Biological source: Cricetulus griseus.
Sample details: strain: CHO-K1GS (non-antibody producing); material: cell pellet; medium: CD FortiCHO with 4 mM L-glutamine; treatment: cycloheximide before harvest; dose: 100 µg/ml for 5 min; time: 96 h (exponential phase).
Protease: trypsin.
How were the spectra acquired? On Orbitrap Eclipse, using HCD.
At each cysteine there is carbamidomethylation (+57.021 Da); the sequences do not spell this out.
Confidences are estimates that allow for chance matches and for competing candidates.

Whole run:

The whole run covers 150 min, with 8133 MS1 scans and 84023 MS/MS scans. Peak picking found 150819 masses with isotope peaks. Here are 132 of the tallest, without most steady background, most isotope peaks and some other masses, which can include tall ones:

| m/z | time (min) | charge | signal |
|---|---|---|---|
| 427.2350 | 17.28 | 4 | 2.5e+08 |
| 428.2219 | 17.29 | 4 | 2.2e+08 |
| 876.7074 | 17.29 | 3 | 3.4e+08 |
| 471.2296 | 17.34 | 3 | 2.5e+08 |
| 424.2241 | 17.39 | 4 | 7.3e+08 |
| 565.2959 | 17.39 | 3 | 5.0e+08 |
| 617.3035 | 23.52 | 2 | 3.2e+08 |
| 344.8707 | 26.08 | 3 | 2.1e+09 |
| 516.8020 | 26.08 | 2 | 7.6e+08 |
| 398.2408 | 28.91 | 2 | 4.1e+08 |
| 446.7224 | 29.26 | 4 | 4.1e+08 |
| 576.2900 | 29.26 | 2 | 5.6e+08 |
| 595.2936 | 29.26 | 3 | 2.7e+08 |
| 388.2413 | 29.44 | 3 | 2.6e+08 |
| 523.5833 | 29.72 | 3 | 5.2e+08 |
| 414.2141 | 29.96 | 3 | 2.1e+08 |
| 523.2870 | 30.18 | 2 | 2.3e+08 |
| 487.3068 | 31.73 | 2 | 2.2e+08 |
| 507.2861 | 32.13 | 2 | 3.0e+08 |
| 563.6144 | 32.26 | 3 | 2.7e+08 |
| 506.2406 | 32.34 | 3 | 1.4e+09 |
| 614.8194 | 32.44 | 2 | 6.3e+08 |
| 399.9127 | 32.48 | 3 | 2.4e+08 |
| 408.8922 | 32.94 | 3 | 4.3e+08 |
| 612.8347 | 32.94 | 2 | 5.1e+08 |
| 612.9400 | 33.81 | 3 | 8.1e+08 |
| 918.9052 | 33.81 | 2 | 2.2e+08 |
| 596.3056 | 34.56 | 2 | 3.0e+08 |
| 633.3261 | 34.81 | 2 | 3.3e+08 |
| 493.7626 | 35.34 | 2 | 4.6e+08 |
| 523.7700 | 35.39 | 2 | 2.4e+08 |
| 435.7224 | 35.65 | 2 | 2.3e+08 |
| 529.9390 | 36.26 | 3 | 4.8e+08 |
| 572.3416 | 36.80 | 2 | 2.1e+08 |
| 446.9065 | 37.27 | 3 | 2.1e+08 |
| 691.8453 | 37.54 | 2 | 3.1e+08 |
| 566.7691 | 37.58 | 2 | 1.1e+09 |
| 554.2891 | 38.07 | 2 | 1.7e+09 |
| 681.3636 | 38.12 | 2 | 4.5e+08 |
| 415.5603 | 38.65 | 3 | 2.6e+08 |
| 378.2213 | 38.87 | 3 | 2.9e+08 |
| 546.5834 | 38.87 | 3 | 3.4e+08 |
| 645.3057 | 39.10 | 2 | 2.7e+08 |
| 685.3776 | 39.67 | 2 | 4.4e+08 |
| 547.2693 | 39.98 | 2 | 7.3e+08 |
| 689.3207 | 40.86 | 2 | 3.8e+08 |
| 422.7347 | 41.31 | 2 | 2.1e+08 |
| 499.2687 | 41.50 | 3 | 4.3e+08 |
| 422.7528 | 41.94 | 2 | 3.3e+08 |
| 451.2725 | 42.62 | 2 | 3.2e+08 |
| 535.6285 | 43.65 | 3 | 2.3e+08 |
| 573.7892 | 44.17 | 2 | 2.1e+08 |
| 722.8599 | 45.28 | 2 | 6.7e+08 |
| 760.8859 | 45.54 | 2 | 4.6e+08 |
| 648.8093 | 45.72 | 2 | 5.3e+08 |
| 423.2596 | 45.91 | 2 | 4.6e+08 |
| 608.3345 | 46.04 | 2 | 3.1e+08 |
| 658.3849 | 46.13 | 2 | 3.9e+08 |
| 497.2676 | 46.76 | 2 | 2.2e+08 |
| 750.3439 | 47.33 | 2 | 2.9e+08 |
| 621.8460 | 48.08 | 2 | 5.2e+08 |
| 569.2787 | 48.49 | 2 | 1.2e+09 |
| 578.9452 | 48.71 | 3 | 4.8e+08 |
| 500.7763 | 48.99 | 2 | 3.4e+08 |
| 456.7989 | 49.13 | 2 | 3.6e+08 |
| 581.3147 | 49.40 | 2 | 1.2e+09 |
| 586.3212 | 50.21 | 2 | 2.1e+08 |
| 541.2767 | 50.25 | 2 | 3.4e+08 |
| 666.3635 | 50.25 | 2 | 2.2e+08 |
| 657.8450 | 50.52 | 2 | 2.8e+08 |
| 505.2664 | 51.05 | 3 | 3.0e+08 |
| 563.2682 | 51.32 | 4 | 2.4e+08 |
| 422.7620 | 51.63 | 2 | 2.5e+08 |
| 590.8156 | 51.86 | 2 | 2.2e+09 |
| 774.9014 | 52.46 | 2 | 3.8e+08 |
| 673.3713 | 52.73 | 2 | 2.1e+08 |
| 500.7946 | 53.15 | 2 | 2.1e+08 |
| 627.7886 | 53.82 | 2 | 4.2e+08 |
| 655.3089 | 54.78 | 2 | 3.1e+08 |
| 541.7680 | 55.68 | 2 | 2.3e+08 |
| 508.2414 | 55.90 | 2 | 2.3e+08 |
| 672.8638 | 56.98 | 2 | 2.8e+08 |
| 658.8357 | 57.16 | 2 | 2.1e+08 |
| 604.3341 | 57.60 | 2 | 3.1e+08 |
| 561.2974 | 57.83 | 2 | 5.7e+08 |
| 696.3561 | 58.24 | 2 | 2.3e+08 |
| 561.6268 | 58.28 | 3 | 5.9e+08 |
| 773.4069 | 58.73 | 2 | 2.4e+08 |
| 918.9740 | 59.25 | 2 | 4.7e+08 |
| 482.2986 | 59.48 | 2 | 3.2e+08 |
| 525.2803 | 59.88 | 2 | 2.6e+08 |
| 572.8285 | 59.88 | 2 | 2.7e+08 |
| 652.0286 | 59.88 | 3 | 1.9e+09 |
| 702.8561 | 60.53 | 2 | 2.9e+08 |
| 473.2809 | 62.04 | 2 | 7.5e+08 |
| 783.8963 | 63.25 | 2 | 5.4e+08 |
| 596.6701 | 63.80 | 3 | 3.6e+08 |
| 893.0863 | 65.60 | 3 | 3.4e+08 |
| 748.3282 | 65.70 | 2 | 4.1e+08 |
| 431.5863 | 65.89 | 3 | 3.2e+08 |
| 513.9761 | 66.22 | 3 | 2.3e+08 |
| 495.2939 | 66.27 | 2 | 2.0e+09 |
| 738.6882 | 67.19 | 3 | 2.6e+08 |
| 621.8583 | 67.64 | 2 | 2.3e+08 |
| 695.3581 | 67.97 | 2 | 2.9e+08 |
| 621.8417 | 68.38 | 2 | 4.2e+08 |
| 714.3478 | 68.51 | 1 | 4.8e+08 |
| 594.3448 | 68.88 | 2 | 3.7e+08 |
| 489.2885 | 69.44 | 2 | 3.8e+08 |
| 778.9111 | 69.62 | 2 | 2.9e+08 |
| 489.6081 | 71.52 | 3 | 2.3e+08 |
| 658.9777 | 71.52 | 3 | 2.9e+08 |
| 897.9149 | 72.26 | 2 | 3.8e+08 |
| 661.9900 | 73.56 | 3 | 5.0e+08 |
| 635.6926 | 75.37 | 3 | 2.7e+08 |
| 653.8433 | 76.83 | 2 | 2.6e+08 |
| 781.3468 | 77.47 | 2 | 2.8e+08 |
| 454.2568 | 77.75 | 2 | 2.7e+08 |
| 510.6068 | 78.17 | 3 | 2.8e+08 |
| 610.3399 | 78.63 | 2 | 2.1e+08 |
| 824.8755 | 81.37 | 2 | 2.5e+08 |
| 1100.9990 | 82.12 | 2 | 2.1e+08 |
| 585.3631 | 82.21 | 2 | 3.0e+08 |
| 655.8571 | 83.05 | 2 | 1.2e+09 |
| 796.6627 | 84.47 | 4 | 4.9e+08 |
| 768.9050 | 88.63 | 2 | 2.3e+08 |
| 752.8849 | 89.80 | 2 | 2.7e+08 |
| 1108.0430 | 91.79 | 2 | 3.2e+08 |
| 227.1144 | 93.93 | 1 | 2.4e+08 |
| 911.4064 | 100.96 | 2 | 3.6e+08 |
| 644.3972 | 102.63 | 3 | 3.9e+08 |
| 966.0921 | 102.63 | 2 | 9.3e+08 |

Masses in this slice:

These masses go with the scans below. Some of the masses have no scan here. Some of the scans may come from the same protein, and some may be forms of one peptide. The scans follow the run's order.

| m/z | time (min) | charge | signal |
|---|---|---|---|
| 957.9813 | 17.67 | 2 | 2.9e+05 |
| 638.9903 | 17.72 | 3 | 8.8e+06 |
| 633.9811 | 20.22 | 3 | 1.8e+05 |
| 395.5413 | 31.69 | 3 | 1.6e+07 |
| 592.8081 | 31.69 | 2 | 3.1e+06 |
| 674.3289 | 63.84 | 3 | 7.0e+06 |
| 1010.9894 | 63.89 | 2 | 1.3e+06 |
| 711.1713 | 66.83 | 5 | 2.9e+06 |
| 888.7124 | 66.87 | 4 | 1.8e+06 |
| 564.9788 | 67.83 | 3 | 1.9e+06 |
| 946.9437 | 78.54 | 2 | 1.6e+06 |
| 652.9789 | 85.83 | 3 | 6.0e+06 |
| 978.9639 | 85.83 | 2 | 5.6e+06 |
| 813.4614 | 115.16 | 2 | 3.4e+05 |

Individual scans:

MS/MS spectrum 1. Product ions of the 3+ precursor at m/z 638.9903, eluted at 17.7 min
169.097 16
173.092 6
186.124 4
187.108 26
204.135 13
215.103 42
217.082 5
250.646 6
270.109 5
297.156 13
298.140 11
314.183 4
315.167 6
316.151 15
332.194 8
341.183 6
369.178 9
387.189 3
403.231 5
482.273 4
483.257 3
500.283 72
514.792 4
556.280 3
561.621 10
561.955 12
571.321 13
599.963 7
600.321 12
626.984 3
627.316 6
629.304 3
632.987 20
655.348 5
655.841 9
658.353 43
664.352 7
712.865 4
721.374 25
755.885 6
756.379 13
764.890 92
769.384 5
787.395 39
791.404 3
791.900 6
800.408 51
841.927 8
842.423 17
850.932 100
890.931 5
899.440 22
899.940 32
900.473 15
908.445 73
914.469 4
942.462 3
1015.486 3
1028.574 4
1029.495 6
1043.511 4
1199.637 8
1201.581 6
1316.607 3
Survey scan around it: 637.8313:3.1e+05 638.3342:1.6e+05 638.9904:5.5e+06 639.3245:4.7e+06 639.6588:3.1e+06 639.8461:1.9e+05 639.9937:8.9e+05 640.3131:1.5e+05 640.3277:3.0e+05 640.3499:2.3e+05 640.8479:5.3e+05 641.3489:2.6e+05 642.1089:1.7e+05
Assignment: VDTASNQGNKLESAPAQGK
Est. probability: 99%
Also possible: -
Labelled peaks:
169.097: int. AP
173.092: int. TA
186.124: y2-H2O+
187.108: a2+
204.135: y2+
215.103: b2+
217.082: int. DT
250.646: y5++
297.156: int. PAQ
298.140: b3-H2O+
314.183: y3-H2O+
315.167: y3-NH3+
316.151: b3+
332.194: y3+
369.178: b4-H2O+
387.189: b4+
403.231: y4+
483.257: y5-NH3+
500.283: y5+
514.792: y10++
571.321: y6+
600.321: y12++
629.304: b12++
632.987: precursor-H2O+++
655.348: y13-H2O++
655.841: y13-NH3++
658.353: y7+
664.352: y13++
712.865: y14-NH3++
721.374: y14++
755.885: y15-H2O++
756.379: y15-NH3++
764.890: y15++
769.384: y8-H2O+
787.395: y8+
791.404: y16-H2O++
791.900: y16-NH3++
800.408: y16++
841.927: y17-H2O++
842.423: y17-NH3++
850.932: y17++
899.440: y18-H2O++
899.940: y18-NH3++
900.473: y9+
908.445: y18++
1015.486: b10+
1028.574: y10+
1199.637: y12+

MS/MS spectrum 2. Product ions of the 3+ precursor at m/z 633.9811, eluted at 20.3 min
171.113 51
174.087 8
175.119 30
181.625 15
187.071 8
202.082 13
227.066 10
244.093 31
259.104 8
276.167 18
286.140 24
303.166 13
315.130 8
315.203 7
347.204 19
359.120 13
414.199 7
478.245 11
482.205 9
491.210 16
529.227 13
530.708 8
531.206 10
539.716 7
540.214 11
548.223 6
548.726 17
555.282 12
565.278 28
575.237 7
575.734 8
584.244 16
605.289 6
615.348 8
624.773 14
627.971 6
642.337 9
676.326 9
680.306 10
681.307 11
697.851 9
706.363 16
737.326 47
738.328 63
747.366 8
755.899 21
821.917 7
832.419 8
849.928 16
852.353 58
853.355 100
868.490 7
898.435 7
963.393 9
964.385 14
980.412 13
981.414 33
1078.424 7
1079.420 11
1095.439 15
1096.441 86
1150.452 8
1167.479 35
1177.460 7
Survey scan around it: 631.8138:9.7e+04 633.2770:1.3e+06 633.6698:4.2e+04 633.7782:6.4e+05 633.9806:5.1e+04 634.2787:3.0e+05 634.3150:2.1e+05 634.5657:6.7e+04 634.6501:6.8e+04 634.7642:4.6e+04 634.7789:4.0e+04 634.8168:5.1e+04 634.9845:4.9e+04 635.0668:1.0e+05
Assignment: NSGMVQSQEAPKQEAPAK
Est. probability: 90%
Also possible: -
Labelled peaks:
174.087: a2+
202.082: b2+
259.104: b3+
315.203: y3+
627.971: precursor-H2O+++
642.337: y12++
697.851: y13-NH3++
706.363: y13++
755.899: y14++
849.928: y16++
868.490: y8+
Likely also present: VADQDGDSMATR (2+), giving b2+ 171.113, y1+ 175.119, y2+ 276.167, b3+ 286.140, y3+ 347.204, b4+ 414.199, y4+ 478.245, b5+ 529.227, y5+ 565.278, y6+ 680.306, y7+ 737.326, y8+ 852.353, y9+ 980.412, y10+ 1095.439

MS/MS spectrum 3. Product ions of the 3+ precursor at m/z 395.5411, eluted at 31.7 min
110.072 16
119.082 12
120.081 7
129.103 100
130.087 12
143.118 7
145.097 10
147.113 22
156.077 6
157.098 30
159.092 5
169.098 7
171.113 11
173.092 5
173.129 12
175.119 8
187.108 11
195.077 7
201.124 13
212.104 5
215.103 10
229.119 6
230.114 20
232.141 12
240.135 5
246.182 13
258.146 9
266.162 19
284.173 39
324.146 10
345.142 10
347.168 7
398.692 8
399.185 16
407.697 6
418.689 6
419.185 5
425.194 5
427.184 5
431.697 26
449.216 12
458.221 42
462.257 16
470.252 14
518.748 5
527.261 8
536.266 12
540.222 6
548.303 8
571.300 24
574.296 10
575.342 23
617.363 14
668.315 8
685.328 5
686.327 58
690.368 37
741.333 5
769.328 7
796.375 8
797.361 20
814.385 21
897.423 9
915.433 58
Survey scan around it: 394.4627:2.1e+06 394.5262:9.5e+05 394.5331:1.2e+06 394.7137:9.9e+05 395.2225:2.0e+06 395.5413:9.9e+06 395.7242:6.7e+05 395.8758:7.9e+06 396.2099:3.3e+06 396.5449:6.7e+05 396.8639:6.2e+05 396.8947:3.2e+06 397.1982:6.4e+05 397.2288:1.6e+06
Assignment: IGVTQDTWHK
Est. probability: 99%
Also possible: -
Labelled peaks:
110.072: imm(H)
129.103: y1-H2O+
130.087: y1-NH3+
143.118: a2+
147.113: y1+
157.098: int. GV
159.092: imm(W)
171.113: b2+
173.129: int. VT-CO
201.124: int. VT
212.104: int. TQ-H2O
230.114: int. TQ
240.135: int. GVT-H2O
258.146: int. GVT
266.162: y2-H2O+
284.173: y2+
324.146: int. WH
345.142: int. TQD
398.692: y6-H2O++
399.185: y6-NH3++
407.697: y6++
425.194: int. TWH
449.216: y7-H2O++
458.221: y7++
470.252: y3+
527.261: y9-H2O++
536.266: y9++
540.222: int. DTWH
571.300: y4+
668.315: y5-H2O+
686.327: y5+
796.375: y6-H2O+
797.361: y6-NH3+
814.385: y6+
897.423: y7-H2O+
915.433: y7+

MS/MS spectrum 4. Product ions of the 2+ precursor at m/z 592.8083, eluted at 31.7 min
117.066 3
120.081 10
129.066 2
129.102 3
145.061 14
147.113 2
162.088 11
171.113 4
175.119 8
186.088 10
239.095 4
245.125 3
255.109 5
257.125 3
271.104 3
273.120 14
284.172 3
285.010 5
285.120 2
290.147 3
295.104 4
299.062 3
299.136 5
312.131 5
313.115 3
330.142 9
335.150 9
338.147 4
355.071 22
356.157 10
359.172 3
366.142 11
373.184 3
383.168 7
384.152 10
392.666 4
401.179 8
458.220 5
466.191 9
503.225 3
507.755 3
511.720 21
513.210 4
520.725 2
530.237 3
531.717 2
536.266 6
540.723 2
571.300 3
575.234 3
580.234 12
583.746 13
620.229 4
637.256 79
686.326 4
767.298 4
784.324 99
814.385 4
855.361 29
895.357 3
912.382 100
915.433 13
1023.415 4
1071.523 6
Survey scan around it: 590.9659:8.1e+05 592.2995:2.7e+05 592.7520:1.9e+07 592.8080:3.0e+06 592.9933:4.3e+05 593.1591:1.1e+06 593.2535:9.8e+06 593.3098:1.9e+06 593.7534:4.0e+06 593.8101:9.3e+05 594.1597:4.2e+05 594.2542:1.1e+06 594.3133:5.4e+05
Same neutral mass as scan 3, in a different charge state and at about the same time. Recurring here: that scan's y1+, y2+, y4+, y5+, y6+, y7+, y7++ and y9++.
Assignment: IGVTQDTWHK
Est. probability: 90%
Also possible: -
Labelled peaks:
129.102: y1-H2O+
147.113: y1+
171.113: b2+
284.172: y2+
335.150: y5-NH3++
458.220: y7++
507.755: y8++
536.266: y9++
571.300: y4+
686.326: y5+
814.385: y6+
915.433: y7+
1071.523: y9+

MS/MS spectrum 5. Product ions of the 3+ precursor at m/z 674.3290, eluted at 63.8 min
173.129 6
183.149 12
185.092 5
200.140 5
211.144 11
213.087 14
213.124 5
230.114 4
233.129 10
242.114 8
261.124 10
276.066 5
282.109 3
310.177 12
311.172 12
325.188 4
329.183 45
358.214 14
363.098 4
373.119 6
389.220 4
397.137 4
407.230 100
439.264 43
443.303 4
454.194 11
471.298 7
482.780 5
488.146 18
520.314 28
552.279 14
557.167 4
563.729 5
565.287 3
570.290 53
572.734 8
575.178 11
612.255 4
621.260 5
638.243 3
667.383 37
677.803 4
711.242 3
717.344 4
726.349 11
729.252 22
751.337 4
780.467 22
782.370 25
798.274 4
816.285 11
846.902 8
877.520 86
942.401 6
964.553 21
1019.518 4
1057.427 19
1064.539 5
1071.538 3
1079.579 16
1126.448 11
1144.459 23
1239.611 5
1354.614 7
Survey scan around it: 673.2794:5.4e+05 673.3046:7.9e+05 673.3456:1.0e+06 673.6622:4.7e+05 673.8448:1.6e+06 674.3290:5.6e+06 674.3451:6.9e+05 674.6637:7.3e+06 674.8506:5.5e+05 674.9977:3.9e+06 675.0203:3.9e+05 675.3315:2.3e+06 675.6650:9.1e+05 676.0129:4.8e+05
Assignment: KAEPGSPDCDSPLFLPYK
Est. probability: 99%
Also possible: -
Labelled peaks:
183.149: int. PL-CO
185.092: int. SP
200.140: b2+
211.144: int. PL
213.087: int. PD
233.129: b5-H2O++
242.114: int. PGS
261.124: int. PY
276.066: int. DC
310.177: y2+
311.172: b3-H2O+
329.183: b3+
358.214: int. PLF
363.098: int. CDS
373.119: int. PDC
389.220: y3-H2O+
407.230: y3+
439.264: y7++
454.194: int. PGSPD
471.298: int. PLFL
482.780: y8++
488.146: int. PDCD
520.314: y4+
552.279: b6-H2O+
563.729: b11-H2O++
570.290: b6+
572.734: b11++
575.178: int. PDCDS
612.255: b12-H2O++
621.260: b12++
667.383: y5+
677.803: b13++
717.344: y12-H2O++
726.349: y12++
751.337: b14++
780.467: y6+
782.370: b8+
846.902: y15++
877.520: y7+
942.401: b9+
964.553: y8+
1057.427: b10+
1079.579: y9+
1126.448: b11-H2O+
1144.459: b11+
1239.611: y10+

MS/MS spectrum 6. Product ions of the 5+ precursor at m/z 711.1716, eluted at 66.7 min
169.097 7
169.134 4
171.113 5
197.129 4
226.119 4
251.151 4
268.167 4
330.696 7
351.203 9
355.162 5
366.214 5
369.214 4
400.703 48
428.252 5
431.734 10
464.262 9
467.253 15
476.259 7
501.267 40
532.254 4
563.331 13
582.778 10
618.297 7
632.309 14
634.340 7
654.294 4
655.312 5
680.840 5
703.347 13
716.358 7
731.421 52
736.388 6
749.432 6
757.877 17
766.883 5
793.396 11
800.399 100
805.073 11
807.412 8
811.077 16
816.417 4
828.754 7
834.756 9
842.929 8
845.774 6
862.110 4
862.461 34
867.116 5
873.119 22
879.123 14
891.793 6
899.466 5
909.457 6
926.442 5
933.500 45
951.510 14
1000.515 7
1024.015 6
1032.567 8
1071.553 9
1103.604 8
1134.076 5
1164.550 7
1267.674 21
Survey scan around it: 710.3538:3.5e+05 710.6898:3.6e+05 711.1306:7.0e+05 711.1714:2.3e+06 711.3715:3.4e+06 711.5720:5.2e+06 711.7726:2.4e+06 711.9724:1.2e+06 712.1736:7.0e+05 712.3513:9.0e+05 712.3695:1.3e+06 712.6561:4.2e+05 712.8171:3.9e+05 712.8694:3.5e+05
Assignment: EPVRVPAMAVAPTSVHSSMVHTPVATVPAMPQEK
Est. probability: 90%
Also possible: -
Labelled peaks:
169.097: int. PA
169.134: int. PV-CO
171.113: int. AV
197.129: int. PV
226.119: int. PQ
268.167: int. VPA
330.696: b6-H2O++
355.162: int. PQE
366.214: b7-H2O++
369.214: int. VAPT
400.703: y7++
431.734: b8-H2O++
464.262: b4-H2O+
467.253: b9-H2O++
476.259: b9++
501.267: y4+
563.331: b5-H2O+
632.309: y5+
634.340: y12++
654.294: int. PAMPQE
703.347: y6+
731.421: b7-H2O+
749.432: b7+
800.399: y7+
811.077: y23+++
834.756: y24+++
862.461: b8-H2O+
899.466: y8+
933.500: b9-H2O+
951.510: b9+
1000.515: y9+
1032.567: b10-H2O+
1071.553: y10+
1103.604: b11-H2O+
1134.076: b22-H2O++
1267.674: y12+

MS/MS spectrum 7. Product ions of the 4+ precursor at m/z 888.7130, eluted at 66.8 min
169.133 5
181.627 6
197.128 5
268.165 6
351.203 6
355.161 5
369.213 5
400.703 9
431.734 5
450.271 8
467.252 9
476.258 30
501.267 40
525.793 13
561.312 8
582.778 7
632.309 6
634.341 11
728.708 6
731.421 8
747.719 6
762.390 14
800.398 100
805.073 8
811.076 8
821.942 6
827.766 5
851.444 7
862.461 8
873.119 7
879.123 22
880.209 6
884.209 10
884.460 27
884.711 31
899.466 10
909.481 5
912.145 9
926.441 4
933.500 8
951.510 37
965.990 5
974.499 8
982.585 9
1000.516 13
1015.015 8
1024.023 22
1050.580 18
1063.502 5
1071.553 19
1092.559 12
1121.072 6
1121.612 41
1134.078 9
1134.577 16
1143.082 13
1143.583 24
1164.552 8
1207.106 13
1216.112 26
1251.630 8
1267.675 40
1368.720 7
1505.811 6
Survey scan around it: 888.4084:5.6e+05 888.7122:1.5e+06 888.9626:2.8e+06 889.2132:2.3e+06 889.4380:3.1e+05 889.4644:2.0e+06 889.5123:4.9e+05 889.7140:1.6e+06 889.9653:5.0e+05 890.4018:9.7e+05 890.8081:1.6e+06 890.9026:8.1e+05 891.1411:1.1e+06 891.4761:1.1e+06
The same neutral mass as scan 6, at another charge and at about the same time. The peaks in common include that scan's y7+, y7++, y8+, y9+, y10+, y12+, y12++ and y23+++.
Assignment: EPVRVPAMAVAPTSVHSSMVHTPVATVPAMPQEK
Est. probability: 90%
Also possible: -
Labelled peaks:
169.133: int. PV-CO
197.128: int. PV
268.165: int. VPA
355.161: int. PQE
369.213: int. VAPT
400.703: y7++
431.734: b8-H2O++
467.252: b9-H2O++
476.258: b9++
501.267: y4+
525.793: b10++
561.312: b11++
632.309: y5+
634.341: y12++
728.708: b21+++
731.421: b7-H2O+
762.390: b22+++
800.398: y7+
811.076: y23+++
821.942: b16++
827.766: b24+++
851.444: b25+++
862.461: b8-H2O+
884.209: precursor-H2O++++
884.460: precursor-NH3++++
884.711: precursor-NH3++++ isotope
899.466: y8+
933.500: b9-H2O+
951.510: b9+
965.990: b19-NH3++
974.499: b19++
1000.516: y9+
1015.015: b20-H2O++
1024.023: b20++
1050.580: b10+
1071.553: y10+
1092.559: b21++
1121.612: b11+
1134.078: b22-H2O++
1134.577: b22-NH3++
1143.082: b22++
1143.583: b22++ isotope
1207.106: y23-H2O++
1216.112: y23++
1251.630: y24++
1267.675: y12+
1368.720: y13+
1505.811: b15+

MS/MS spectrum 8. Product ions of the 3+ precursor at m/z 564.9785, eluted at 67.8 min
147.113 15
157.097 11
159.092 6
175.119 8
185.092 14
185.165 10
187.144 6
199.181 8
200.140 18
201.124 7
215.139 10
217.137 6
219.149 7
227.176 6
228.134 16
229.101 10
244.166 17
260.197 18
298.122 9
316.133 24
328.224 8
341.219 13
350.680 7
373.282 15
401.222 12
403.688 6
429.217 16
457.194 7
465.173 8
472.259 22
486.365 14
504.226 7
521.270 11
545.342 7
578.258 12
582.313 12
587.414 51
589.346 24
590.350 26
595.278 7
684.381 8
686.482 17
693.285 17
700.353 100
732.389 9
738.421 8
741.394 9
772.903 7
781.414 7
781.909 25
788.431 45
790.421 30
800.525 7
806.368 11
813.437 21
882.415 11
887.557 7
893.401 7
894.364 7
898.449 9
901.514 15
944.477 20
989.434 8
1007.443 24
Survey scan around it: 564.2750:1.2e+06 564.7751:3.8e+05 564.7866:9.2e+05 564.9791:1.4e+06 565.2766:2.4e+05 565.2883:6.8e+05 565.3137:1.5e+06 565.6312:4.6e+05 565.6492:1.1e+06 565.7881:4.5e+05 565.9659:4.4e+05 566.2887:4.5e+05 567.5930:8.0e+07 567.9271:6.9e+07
Assignment: IPDHDLDSNVTIILK
Est. probability: 99%
Also possible: -
Labelled peaks:
147.113: y1+
187.144: y3++
260.197: y2+
328.224: int. TII
373.282: y3+
403.688: b7++
465.173: int. PDHD
486.365: y4+
504.226: b9++
578.258: b5+
587.414: y5+
595.278: b11-H2O++
684.381: y12++
686.482: y6+
693.285: int. PDHDLD
781.414: y14-H2O++
781.909: y14-NH3++
790.421: y14++
800.525: y7+
806.368: b7+
887.557: y8+
893.401: b8+
989.434: b9-H2O+
1007.443: b9+

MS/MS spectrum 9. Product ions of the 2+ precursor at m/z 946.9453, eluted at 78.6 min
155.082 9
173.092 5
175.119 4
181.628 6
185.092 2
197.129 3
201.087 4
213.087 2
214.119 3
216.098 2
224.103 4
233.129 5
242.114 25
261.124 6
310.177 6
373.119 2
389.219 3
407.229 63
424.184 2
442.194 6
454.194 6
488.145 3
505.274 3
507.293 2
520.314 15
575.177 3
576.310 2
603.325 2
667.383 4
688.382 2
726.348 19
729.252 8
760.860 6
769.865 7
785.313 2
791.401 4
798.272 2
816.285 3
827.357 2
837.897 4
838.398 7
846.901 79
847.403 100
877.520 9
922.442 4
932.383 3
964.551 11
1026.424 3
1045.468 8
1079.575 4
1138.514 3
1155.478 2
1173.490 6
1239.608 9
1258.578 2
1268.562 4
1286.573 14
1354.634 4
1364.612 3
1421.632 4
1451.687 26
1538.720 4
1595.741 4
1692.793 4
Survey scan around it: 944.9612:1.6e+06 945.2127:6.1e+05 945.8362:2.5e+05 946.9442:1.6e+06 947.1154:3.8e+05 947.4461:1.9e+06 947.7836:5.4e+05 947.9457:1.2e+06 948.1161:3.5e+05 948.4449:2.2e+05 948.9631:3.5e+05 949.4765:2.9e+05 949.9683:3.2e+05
Compared with scan 5, this peptide measures about 128.09 Da lighter. Shared peaks include that scan's y4+, y5+, y7+, y8+, y9+, y10+, y12++ and y15++. Shifted by that mass: that scan's b3+ to 201.087 (b2+ here), b6+ to 442.194 (b5+ here).
Assignment: AEPGSPDCDSPLFLPYK
Est. probability: 99%
Also possible: -
Labelled peaks:
155.082: int. PG
173.092: a2+
185.092: int. SP
201.087: b2+
213.087: int. PD
224.103: int. PGS-H2O
233.129: int. PY-CO
242.114: int. PGS
261.124: int. PY
310.177: y2+
373.119: int. PDC
389.219: y3-H2O+
407.229: y3+
424.184: b5-H2O+
442.194: b5+
454.194: int. PGSPD
488.145: int. PDCD
520.314: y4+
575.177: int. PDCDS
667.383: y5+
726.348: y12++
760.860: y13-H2O++
769.865: y13++
837.897: y15-H2O++
838.398: y15-H2O++ isotope
846.901: y15++
847.403: y15++ isotope
877.520: y7+
964.551: y8+
1079.575: y9+
1239.608: y10+
1354.634: y11+
1451.687: y12+
1538.720: y13+
1595.741: y14+
1692.793: y15+

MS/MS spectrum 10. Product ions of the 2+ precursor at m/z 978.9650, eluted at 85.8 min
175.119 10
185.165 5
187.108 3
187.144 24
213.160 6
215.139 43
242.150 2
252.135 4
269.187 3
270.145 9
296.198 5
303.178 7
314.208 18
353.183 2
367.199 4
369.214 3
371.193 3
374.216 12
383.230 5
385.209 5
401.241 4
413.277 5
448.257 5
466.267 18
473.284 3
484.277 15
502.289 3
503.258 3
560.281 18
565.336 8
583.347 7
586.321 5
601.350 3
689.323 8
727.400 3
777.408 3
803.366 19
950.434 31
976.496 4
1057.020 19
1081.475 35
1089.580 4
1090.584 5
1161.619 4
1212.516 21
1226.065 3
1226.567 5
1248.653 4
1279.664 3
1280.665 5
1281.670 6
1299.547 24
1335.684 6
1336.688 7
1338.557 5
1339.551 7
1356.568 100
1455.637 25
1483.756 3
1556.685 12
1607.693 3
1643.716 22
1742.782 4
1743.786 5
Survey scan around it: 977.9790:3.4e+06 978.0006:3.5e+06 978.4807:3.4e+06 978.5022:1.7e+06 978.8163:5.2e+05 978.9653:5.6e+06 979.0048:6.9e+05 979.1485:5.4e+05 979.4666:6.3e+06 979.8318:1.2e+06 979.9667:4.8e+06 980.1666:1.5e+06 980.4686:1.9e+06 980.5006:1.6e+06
Assignment: TLVSTVGSMMFNEGEAQR
Est. probability: 99%
Also possible: -
Labelled peaks:
175.119: y1+
185.165: int. LV-CO
187.108: int. VS
187.144: a2+
213.160: int. LV
215.139: b2+
296.198: b3-H2O+
303.178: y2+
314.208: b3+
374.216: y3+
383.230: b4-H2O+
401.241: b4+
484.277: b5-H2O+
502.289: b5+
503.258: y4+
560.281: y5+
583.347: b6-H2O+
689.323: y6+
727.400: b8-H2O+
803.366: y7+
950.434: y8+
1081.475: y9+
1212.516: y10+
1299.547: y11+
1338.557: y12-H2O+
1339.551: y12-NH3+
1356.568: y12+
1455.637: y13+
1556.685: y14+
1643.716: y15+
1742.782: y16+
1743.786: y16+ isotope

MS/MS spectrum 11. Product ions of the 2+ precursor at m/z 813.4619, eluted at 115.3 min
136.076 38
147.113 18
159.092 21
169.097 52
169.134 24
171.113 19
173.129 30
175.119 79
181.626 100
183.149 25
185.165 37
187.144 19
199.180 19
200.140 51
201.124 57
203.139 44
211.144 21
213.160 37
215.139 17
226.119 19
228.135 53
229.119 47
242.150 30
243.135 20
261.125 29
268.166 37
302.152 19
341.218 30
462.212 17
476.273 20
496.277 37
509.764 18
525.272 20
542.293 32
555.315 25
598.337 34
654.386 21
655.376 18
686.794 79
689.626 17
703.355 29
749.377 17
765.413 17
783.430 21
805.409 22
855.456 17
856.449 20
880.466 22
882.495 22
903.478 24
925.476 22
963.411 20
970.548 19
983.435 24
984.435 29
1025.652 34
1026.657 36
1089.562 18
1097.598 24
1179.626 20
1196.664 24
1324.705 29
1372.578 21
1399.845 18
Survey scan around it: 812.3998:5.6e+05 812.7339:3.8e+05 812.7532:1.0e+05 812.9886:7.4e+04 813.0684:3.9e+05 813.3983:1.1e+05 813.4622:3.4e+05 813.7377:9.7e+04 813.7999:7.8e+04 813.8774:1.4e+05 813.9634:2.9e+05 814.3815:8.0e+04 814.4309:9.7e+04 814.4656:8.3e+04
Assignment: VEPAVSSIVNSIQVLA
Est. probability: 90%
Also possible: -
Labelled peaks:
201.124: a2+
203.139: y2+
229.119: b2+
496.277: b5+
765.413: b8-H2O+
783.430: b8+
882.495: b9+
1179.626: b12-NH3+
1196.664: b12+
1324.705: b13+

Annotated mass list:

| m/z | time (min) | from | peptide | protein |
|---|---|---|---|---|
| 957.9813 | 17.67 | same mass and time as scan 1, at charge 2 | VDTASNQGNKLESAPAQGK | Rrbp1 |
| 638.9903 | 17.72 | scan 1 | VDTASNQGNKLESAPAQGK | Rrbp1 |
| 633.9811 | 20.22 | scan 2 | NSGMVQSQEAPKQEAPAK | Rrbp1 |
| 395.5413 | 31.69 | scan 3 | IGVTQDTWHK | Rrbp1 |
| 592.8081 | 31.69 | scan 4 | IGVTQDTWHK | Rrbp1 |
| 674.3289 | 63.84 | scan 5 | KAEPGSPDCDSPLFLPYK | Rrbp1 |
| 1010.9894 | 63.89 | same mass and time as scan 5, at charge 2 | KAEPGSPDCDSPLFLPYK | Rrbp1 |
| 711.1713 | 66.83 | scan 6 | EPVRVPAMAVAPTSVHSSMVHTPVATVPAMPQEK | Rrbp1 |
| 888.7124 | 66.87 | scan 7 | EPVRVPAMAVAPTSVHSSMVHTPVATVPAMPQEK | Rrbp1 |
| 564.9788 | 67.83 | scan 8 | IPDHDLDSNVTIILK | Rrbp1 |
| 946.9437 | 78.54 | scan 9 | AEPGSPDCDSPLFLPYK | Rrbp1 |
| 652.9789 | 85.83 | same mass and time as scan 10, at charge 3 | TLVSTVGSMMFNEGEAQR | Rrbp1 |
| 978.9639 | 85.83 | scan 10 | TLVSTVGSMMFNEGEAQR | Rrbp1 |
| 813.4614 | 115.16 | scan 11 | VEPAVSSIVNSIQVLA | Rrbp1 |

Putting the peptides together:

- Scans 1, 2, 3, 4, 5, 6, 7, 8, 9, 10 and 11: 9 peptides of Ribosome-binding protein 1 (Rrbp1, A0A9J7G634). These scans cover residues 83-131, 149-164, 712-748, 756-791 and 800-809 of its 1526 residues.